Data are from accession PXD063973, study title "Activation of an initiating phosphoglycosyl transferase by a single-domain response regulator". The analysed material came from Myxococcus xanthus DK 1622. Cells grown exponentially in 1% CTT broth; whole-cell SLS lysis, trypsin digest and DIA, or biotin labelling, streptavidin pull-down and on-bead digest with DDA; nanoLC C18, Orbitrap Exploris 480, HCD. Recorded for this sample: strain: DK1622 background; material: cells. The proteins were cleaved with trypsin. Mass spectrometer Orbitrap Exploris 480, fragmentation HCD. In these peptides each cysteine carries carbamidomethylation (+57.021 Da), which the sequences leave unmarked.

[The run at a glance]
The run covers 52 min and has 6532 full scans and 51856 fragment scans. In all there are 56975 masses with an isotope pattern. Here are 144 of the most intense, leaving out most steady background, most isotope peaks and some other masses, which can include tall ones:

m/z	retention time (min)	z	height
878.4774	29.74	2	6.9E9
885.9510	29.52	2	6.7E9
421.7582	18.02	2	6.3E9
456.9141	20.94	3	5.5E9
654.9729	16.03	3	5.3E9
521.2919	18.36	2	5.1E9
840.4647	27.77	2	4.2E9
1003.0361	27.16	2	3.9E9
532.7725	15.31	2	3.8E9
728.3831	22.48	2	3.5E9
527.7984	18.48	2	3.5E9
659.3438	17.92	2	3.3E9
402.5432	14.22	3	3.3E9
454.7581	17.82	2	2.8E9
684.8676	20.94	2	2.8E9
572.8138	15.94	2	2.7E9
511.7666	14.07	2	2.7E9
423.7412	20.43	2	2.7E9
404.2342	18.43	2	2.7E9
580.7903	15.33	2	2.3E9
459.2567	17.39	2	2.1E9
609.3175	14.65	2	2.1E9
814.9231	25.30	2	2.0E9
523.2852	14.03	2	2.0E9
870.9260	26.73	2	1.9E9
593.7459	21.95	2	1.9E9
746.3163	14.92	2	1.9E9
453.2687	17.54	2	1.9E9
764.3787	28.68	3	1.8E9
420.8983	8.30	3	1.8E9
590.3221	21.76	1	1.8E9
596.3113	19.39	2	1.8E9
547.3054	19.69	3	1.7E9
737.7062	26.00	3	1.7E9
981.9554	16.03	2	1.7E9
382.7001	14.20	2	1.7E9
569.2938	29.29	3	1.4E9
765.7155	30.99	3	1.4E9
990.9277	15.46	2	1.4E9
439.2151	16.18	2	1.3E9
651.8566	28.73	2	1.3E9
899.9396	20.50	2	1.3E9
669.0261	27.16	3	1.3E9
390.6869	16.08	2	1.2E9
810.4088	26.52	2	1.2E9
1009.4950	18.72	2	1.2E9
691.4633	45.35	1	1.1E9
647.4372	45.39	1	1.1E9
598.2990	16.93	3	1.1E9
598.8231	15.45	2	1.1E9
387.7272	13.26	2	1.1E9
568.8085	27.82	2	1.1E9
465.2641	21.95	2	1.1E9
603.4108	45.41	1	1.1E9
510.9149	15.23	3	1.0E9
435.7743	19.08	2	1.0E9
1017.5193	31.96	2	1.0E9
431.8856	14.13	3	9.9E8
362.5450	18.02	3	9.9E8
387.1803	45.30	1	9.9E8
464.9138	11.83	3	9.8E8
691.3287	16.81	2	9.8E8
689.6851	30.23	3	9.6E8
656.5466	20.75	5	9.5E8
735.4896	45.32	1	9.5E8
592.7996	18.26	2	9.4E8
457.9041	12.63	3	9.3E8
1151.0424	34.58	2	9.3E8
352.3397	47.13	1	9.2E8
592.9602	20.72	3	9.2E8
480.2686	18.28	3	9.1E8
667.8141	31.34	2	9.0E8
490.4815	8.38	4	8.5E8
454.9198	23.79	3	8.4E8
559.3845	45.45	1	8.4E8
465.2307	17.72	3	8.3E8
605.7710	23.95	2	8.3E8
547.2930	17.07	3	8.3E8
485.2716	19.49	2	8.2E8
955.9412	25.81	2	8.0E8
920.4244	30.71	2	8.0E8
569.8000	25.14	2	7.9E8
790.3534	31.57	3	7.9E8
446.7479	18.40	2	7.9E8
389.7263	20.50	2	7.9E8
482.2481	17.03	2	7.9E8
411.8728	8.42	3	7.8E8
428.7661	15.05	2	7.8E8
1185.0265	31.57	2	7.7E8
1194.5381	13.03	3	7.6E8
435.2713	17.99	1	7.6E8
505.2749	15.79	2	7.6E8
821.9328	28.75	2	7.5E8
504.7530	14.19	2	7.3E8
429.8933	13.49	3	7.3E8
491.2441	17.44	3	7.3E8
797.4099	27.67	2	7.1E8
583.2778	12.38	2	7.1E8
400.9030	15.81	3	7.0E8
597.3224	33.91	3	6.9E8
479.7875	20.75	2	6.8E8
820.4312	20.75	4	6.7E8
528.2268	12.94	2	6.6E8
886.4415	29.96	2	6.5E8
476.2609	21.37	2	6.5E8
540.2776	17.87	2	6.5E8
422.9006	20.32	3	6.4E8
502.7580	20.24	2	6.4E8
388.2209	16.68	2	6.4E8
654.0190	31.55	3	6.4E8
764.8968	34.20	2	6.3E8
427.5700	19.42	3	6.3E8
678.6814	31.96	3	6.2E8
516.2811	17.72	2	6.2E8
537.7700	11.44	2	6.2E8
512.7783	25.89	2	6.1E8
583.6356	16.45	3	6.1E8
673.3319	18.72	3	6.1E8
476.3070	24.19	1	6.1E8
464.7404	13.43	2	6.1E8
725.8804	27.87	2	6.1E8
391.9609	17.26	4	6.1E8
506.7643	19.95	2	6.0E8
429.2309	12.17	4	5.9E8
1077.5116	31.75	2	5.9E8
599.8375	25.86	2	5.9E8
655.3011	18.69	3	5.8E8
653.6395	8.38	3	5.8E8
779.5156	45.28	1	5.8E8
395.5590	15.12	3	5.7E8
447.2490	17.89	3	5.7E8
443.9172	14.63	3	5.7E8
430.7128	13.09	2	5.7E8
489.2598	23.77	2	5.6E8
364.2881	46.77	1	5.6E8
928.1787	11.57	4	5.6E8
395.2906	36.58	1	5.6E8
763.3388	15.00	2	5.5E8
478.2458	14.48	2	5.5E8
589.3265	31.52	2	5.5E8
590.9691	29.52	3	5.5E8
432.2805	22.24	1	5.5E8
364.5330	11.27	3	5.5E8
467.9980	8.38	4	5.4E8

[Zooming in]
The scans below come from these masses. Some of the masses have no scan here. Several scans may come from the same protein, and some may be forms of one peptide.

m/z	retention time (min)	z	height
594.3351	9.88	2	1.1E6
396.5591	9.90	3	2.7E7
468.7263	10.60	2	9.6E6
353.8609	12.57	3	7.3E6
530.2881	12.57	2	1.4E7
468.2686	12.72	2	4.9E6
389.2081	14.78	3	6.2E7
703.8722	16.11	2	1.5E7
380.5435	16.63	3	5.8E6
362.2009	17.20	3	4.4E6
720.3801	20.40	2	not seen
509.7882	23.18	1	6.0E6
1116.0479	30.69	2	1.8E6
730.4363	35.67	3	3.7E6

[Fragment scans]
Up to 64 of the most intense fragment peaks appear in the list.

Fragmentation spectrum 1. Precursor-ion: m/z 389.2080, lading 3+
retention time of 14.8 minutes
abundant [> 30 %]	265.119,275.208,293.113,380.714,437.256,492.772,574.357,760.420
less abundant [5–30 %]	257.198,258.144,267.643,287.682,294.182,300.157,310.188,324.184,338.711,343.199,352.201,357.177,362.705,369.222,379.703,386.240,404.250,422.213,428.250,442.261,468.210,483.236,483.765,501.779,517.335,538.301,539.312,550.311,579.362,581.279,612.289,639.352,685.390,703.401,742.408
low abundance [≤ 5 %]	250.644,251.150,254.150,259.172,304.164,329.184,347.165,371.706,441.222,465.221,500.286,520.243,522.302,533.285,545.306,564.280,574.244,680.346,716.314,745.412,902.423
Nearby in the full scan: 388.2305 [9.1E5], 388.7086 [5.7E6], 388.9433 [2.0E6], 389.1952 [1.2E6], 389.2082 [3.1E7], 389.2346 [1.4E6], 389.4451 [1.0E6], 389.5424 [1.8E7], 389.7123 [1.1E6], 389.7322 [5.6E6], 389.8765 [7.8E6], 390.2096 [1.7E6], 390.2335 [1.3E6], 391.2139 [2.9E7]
Candidate: YELGEGIEKK [99%]
Protein: Elongation factor Ts (tsf, Q1D1I0)
Assignments:
| m/z | ion |
|---|---|
| 257.198 | y2-H2O+ |
| 258.144 | int(EK) |
| 259.172 | y4++ |
| 265.119 | a2+ |
| 275.208 | y2+ |
| 287.682 | y5++ |
| 293.113 | b2+ |
| 300.157 | int(ELG) |
| 343.199 | y6-H2O++ |
| 352.201 | y6++ |
| 357.177 | int(LGEG) |
| 371.706 | y7-H2O++ |
| 380.714 | y7++ |
| 386.240 | y3-H2O+ |
| 404.250 | y3+ |
| 428.250 | y8-H2O++ |
| 437.256 | y8++ |
| 492.772 | y9-H2O++ |
| 501.779 | y9++ |
| 517.335 | y4+ |
| 574.357 | y5+ |
| 685.390 | y6-H2O+ |
| 703.401 | y6+ |
| 742.408 | y7-H2O+ |
| 760.420 | y7+ |

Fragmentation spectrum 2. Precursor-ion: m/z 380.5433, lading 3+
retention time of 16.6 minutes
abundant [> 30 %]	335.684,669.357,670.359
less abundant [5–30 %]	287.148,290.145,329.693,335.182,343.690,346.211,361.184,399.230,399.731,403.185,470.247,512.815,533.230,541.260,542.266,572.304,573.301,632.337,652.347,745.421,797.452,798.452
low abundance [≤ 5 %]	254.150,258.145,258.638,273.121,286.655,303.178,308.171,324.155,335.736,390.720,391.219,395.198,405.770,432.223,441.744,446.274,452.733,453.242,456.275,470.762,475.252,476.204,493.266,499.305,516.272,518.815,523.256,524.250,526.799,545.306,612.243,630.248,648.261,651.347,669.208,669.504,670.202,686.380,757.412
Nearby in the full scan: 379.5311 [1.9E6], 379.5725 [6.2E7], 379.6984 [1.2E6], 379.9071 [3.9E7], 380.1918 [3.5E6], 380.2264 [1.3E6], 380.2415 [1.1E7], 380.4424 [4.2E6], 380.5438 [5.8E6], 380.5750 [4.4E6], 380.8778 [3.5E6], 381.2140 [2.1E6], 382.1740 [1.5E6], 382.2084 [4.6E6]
Candidate: SLGHLSLEQR [90%]
Protein: Biosynthetic arginine decarboxylase (speA, Q1D8R4)
Assignments:
| m/z | ion |
|---|---|
| 258.145 | b3+ |
| 303.178 | y2+ |
| 395.198 | b4+ |
| 432.223 | y3+ |
| 441.744 | y7++ |
| 470.247 | y8++ |
| 526.799 | y9++ |
| 545.306 | y4+ |
| 632.337 | y5+ |
| 745.421 | y6+ |

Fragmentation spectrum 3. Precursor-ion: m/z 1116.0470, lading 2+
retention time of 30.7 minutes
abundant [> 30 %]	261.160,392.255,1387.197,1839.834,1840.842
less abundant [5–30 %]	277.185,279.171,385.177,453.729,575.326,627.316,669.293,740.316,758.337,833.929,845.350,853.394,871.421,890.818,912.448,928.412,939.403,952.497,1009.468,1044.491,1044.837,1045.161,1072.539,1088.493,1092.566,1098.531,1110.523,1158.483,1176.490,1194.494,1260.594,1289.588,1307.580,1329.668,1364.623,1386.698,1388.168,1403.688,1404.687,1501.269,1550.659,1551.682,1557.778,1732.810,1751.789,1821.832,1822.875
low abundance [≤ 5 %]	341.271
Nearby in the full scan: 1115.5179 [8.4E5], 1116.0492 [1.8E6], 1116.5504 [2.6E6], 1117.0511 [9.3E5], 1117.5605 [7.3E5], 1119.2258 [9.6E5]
Candidate: none found

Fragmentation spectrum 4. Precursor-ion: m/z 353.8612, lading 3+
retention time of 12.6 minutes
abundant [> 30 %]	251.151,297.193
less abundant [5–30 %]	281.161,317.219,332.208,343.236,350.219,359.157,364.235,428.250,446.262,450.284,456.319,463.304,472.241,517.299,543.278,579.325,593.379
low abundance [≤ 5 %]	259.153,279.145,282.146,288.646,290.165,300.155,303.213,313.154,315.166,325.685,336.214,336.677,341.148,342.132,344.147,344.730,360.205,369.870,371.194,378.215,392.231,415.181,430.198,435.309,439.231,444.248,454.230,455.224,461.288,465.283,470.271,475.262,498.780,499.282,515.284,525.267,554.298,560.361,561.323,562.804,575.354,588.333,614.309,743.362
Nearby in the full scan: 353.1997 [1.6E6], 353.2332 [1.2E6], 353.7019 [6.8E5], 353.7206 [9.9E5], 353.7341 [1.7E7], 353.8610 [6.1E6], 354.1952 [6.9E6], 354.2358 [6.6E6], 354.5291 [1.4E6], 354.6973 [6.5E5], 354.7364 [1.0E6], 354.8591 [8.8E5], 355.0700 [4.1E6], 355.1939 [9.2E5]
Candidate: KDDLAAEVAK [99%]
Protein: Elongation factor Ts (tsf, Q1D1I0)
Assignments:
| m/z | ion |
|---|---|
| 259.153 | y5++ |
| 300.155 | int(DLA) |
| 317.219 | y3+ |
| 341.148 | b3-H2O+ |
| 342.132 | b3-NH3+ |
| 344.147 | int(DDL) |
| 359.157 | b3+ |
| 371.194 | int(DLAA) |
| 415.181 | int(DDLA) |
| 428.250 | y4-H2O+ |
| 444.248 | a4+ |
| 446.262 | y4+ |
| 454.230 | b4-H2O+ |
| 472.241 | b4+ |
| 515.284 | a5+ |
| 517.299 | y5+ |
| 525.267 | b5-H2O+ |
| 543.278 | b5+ |
| 588.333 | y6+ |
| 614.309 | b6+ |
| 743.362 | b7+ |

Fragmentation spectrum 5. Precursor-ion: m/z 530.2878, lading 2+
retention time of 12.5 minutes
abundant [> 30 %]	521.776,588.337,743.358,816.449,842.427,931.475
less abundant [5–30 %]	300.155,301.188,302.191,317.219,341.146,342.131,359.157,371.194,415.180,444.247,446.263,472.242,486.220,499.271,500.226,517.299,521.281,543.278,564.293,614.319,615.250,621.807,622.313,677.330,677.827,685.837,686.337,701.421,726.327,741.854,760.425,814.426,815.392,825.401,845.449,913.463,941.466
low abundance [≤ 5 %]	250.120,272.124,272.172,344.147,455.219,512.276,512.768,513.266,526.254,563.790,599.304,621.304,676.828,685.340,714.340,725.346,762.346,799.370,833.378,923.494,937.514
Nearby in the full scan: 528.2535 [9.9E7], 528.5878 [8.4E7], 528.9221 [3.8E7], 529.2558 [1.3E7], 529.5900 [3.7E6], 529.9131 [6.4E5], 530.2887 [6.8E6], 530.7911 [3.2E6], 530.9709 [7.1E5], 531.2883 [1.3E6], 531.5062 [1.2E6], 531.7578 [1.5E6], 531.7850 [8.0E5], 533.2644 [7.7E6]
Same neutral mass as scan 4, at another charge and at about the same time. Recurring here: that scan's b4+, b5+, b6+, b7+, y3+, y4+, y5+ and y6+.
Candidate: KDDLAAEVAK [99%]
Protein: Elongation factor Ts (tsf, Q1D1I0)
Assignments:
| m/z | ion |
|---|---|
| 272.124 | int(AAE) |
| 300.155 | int(DLA) |
| 317.219 | y3+ |
| 341.146 | b3-H2O+ |
| 342.131 | b3-NH3+ |
| 344.147 | int(DDL) |
| 359.157 | b3+ |
| 371.194 | int(DLAA) |
| 415.180 | int(DDLA) |
| 444.247 | a4+ |
| 446.263 | y4+ |
| 455.219 | b4-NH3+ |
| 472.242 | b4+ |
| 517.299 | y5+ |
| 521.281 | parent-H2O++ |
| 521.776 | parent-NH3++ |
| 526.254 | b5-NH3+ |
| 543.278 | b5+ |
| 588.337 | y6+ |
| 614.319 | b6+ |
| 701.421 | y7+ |
| 725.346 | b7-H2O+ |
| 726.327 | b7-NH3+ |
| 743.358 | b7+ |
| 816.449 | y8+ |
| 825.401 | b8-NH3+ |
| 842.427 | b8+ |
| 913.463 | b9+ |
| 931.475 | y9+ |

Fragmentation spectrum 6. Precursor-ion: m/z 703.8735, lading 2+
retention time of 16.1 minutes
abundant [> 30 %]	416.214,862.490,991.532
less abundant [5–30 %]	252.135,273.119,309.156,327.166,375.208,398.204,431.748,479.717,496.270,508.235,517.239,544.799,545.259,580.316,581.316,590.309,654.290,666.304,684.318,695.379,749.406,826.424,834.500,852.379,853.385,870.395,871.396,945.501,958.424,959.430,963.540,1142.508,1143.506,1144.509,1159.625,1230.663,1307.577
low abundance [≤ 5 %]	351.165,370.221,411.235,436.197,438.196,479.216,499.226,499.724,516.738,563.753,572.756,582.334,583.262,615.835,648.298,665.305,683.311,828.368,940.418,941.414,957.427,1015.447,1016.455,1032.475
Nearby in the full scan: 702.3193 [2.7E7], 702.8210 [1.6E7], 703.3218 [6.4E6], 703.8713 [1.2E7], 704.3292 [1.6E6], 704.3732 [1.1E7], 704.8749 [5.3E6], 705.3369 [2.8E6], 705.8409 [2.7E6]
Candidate: AGVPHPTLVSESGR [60%]
Protein: Biosynthetic arginine decarboxylase (speA, Q1D8R4), if the peptide is right
Assignments:
| m/z | ion |
|---|---|
| 416.214 | y8-NH3++ |
| 517.239 | y5-H2O+ |
| 544.799 | b11++ |
| 590.309 | y11++ |
| 945.501 | y9+ |

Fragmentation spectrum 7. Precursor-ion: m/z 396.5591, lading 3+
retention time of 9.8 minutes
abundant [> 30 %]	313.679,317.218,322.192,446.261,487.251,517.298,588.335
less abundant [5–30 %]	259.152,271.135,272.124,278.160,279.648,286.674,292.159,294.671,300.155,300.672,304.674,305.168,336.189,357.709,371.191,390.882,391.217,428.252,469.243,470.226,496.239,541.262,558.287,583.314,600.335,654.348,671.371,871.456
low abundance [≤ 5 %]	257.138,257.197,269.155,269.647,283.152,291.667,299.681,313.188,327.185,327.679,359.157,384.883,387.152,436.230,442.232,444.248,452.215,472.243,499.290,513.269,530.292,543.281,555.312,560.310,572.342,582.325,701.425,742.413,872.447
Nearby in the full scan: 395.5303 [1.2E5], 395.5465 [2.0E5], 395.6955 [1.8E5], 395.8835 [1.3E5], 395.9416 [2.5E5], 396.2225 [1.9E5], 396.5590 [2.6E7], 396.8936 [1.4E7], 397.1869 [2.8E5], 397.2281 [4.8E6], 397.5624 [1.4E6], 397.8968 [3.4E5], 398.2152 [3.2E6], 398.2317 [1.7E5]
Compared with scan 4, the neutral mass is about 128.09 Da heavier. Recurring here: scan 4's y3+, y4+, y5+, y5++ and y6+. Shifted by that mass: that scan's b3+ to 487.251 (b4+ here), b4+ to 600.335 (b5+ here), b5+ to 671.371 (b6+ here), b6+ to 742.413 (b7+ here), b7+ to 871.456 (b8+ here).
Candidate: KKDDLAAEVAK [99%]
Protein: Elongation factor Ts (tsf, Q1D1I0)
Assignments:
| m/z | ion |
|---|---|
| 257.197 | b2+ |
| 259.152 | y5++ |
| 272.124 | int(AAE) |
| 291.667 | b5-H2O++ |
| 292.159 | b5-NH3++ |
| 294.671 | y6++ |
| 300.155 | int(DLA) |
| 300.672 | b5++ |
| 317.218 | y3+ |
| 327.185 | b6-H2O++ |
| 327.679 | b6-NH3++ |
| 336.189 | b6++ |
| 359.157 | int(KDD) |
| 371.191 | int(DLAA) |
| 390.882 | parent-NH3+++ |
| 391.217 | parent-NH3+++ isotope |
| 428.252 | y4-H2O+ |
| 436.230 | b8++ |
| 446.261 | y4+ |
| 469.243 | b4-H2O+ |
| 470.226 | b4-NH3+ |
| 472.243 | int(KDDL) |
| 487.251 | b4+ |
| 499.290 | y5-H2O+ |
| 517.298 | y5+ |
| 530.292 | y10++ |
| 572.342 | a5+ |
| 582.325 | b5-H2O+ |
| 583.314 | b5-NH3+ |
| 588.335 | y6+ |
| 600.335 | b5+ |
| 654.348 | b6-NH3+ |
| 671.371 | b6+ |
| 701.425 | y7+ |
| 742.413 | b7+ |
| 871.456 | b8+ |

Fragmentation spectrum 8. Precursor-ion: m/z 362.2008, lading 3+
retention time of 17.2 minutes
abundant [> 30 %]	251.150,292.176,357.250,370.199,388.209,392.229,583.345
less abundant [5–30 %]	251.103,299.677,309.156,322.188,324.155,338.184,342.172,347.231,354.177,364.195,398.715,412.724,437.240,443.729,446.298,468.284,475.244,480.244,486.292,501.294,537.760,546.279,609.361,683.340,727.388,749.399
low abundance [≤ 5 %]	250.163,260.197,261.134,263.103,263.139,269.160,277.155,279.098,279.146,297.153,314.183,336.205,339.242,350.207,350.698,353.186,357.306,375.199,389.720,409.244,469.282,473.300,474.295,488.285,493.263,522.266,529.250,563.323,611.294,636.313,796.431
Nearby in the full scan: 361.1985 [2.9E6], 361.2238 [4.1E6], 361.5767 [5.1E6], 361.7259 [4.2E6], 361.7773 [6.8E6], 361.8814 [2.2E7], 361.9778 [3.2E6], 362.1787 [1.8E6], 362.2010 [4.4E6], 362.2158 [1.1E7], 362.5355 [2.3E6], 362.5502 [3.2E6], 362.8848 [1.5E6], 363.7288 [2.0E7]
Candidate: VVHLNEAFR [90%]
Protein: Biosynthetic arginine decarboxylase (speA, Q1D8R4)
Assignments:
| m/z | ion |
|---|---|
| 322.188 | y2+ |
| 336.205 | b3+ |
| 375.199 | y6++ |
| 443.729 | y7++ |
| 493.263 | y8++ |
| 522.266 | y4+ |
| 563.323 | b5+ |
| 636.313 | y5+ |
| 749.399 | y6+ |
Likely interfering peptide: HIHLPEPIK, charge 3, m/z 361.88; its peaks: b2+ 251.150, y2+ 260.197, y3+ 357.250, b3+ 388.209, y4+ 486.292, b4+ 501.294, y5+ 583.345, b6+ 727.388

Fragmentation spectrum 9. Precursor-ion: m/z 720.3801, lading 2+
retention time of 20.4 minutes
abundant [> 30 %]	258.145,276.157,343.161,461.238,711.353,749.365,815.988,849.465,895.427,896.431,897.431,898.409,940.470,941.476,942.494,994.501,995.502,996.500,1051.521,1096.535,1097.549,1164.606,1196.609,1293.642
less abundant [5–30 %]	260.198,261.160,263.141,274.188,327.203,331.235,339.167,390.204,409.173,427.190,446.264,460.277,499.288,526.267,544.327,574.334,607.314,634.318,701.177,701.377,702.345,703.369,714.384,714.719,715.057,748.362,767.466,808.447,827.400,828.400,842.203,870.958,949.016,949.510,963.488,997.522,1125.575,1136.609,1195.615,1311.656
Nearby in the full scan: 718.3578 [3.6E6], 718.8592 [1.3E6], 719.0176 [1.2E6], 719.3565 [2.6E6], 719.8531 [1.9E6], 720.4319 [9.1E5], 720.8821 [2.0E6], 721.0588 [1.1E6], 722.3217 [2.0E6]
Candidate: FVRYELGEGIEK [90%]
Protein: Elongation factor Ts (tsf, Q1D1I0)
Assignments:
| m/z | ion |
|---|---|
| 258.145 | y2-H2O+ |
| 276.157 | y2+ |
| 446.264 | y4+ |
| 526.267 | b9++ |
| 808.447 | b6+ |
| 994.501 | b8+ |
| 995.502 | b8+ isotope |
| 996.500 | b8+ 2nd isotope |
| 1051.521 | b9+ |
| 1136.609 | a10+ |
| 1164.606 | b10+ |
| 1293.642 | b11+ |
Likely interfering peptide: QDVTVFNTGDSVR, charge 2, m/z 719.36; its peaks: y2+ 274.188, b3+ 343.161, y6+ 634.318, y7+ 748.362, y8+ 895.427

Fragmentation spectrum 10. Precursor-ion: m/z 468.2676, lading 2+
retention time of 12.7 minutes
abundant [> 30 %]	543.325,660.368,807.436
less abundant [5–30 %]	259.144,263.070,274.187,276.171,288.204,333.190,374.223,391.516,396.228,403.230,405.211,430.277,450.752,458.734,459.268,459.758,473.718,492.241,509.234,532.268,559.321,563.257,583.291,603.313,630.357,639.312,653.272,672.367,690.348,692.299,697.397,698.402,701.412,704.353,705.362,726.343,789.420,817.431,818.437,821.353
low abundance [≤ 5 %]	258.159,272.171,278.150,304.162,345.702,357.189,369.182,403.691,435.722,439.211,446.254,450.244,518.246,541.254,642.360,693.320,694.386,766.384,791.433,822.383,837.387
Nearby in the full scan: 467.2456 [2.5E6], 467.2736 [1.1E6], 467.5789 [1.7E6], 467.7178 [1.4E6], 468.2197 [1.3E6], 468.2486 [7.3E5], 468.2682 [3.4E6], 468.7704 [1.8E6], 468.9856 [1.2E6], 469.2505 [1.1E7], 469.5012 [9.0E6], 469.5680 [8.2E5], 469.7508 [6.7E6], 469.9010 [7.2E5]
Candidate: KFTEAALR [99%]
Protein: Biosynthetic arginine decarboxylase (speA, Q1D8R4)
Assignments:
| m/z | ion |
|---|---|
| 258.159 | b2-H2O+ |
| 259.144 | b2-NH3+ |
| 276.171 | b2+ |
| 288.204 | y2+ |
| 430.277 | y4+ |
| 459.268 | parent-H2O++ |
| 459.758 | parent-NH3++ |
| 559.321 | y5+ |
| 642.360 | y6-H2O+ |
| 660.368 | y6+ |
| 789.420 | y7-H2O+ |
| 807.436 | y7+ |
Likely interfering peptide: SKQTLHDKPISFSTER, charge 4, m/z 469.25; its peaks: y2+ 304.162, y3+ 405.211, y4+ 492.241, y5+ 639.312, y6+ 726.343

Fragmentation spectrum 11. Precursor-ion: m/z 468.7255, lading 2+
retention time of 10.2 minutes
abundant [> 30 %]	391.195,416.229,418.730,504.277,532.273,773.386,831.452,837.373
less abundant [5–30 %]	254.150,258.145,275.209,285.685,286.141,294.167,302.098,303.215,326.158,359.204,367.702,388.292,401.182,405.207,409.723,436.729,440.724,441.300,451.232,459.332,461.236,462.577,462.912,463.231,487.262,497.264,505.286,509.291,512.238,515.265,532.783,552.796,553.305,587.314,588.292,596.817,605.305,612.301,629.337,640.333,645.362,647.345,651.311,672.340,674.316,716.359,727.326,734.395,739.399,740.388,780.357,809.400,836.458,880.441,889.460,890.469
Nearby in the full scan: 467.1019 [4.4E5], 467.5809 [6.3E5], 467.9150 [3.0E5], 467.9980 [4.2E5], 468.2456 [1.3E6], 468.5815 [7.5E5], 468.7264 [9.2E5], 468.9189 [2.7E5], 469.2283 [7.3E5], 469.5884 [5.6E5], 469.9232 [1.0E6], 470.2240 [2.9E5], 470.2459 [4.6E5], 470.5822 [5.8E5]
Candidate: VGEM[+15.9949]ISER [99%]
Protein: Elongation factor Ts (tsf, Q1D1I0)
Assignments:
| m/z | ion |
|---|---|
| 258.145 | a3+ |
| 286.141 | b3+ |
| 326.158 | y5++ |
| 391.195 | y3+ |
| 436.729 | parent-CH4SO++ |
| 504.277 | y4+ |
| 587.314 | y5-CH4SO+ |
| 651.311 | y5+ |
| 716.359 | y6-CH4SO+ |
| 780.357 | y6+ |
| 837.373 | y7+ |
Likely interfering peptide: LTQALAHGQGASPR, charge 3, m/z 469.59; its peaks: y3+ 359.204, y5+ 487.262, y7+ 672.340, y8+ 809.400, y9+ 880.441

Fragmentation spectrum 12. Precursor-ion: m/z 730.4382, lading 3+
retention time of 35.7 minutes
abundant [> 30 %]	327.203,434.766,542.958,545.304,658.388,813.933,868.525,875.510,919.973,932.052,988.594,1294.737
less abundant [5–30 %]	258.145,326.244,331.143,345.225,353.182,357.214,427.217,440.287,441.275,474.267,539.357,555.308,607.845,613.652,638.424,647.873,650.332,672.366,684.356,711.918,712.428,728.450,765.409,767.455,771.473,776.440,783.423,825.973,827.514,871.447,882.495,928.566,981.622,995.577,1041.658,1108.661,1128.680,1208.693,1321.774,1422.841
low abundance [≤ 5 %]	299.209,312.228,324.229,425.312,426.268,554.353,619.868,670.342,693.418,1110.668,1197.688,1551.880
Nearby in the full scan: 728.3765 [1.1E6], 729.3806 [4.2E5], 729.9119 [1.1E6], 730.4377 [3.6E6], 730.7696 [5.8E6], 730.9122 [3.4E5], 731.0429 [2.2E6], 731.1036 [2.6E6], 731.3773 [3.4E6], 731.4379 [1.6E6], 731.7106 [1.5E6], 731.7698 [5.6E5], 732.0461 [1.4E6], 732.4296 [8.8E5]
Candidate: NVILVVEKPSELPLIAEVAR [99%]
Protein: Biosynthetic arginine decarboxylase (speA, Q1D8R4)
Assignments:
| m/z | ion |
|---|---|
| 258.145 | int(EK) |
| 299.209 | a3+ |
| 312.228 | int(LVV) |
| 324.229 | int(LPL) |
| 326.244 | int(VIL) |
| 327.203 | b3+ |
| 345.225 | y3+ |
| 357.214 | int(VEK) |
| 425.312 | int(VILV) |
| 427.217 | int(PSEL) |
| 434.766 | y8++ |
| 440.287 | b4+ |
| 474.267 | y4+ |
| 539.357 | b5+ |
| 545.304 | y5+ |
| 638.424 | b6+ |
| 647.873 | y12++ |
| 658.388 | y6+ |
| 711.918 | y13++ |
| 771.473 | y7+ |
| 776.440 | y14++ |
| 825.973 | y15++ |
| 868.525 | y8+ |
| 875.510 | y16++ |
| 932.052 | y17++ |
| 988.594 | y18++ |
| 1197.688 | y11+ |
| 1208.693 | b11+ |
| 1294.737 | y12+ |
| 1321.774 | b12+ |
| 1422.841 | y13+ |
| 1551.880 | y14+ |
Likely interfering peptide: MAQSLTVPLLVMR, charge 2, m/z 729.91; its peaks: b3+ 331.143, y6+ 728.450, y7+ 827.514, y8+ 928.566, y10+ 1128.680

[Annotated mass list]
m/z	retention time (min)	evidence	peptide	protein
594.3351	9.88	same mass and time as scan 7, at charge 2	KKDDLAAEVAK	tsf
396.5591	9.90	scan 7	KKDDLAAEVAK	tsf
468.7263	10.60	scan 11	VGEM[+15.9949]ISER	tsf
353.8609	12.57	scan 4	KDDLAAEVAK	tsf
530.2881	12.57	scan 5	KDDLAAEVAK	tsf
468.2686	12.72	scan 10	KFTEAALR	speA
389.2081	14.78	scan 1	YELGEGIEKK	tsf
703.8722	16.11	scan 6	AGVPHPTLVSESGR (uncertain)	speA, if the peptide is right
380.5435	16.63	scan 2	SLGHLSLEQR	speA
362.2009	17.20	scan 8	VVHLNEAFR	speA
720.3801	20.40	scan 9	FVRYELGEGIEK	tsf
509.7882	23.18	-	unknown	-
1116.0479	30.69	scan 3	unknown	-
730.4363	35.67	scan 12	NVILVVEKPSELPLIAEVAR	speA

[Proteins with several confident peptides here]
- Scans 1, 4, 5, 7, 9 and 11: 5 peptides of Elongation factor Ts (tsf, Q1D1I0). These scans cover residues 170-177 and 190-212 of its 217 residues.
- Scans 2, 8, 10 and 12: 4 peptides of Biosynthetic arginine decarboxylase (speA, Q1D8R4). These scans cover residues 99-107, 193-212, 434-443 and 622-629 of its 696 residues. Scan 6 may belong here too.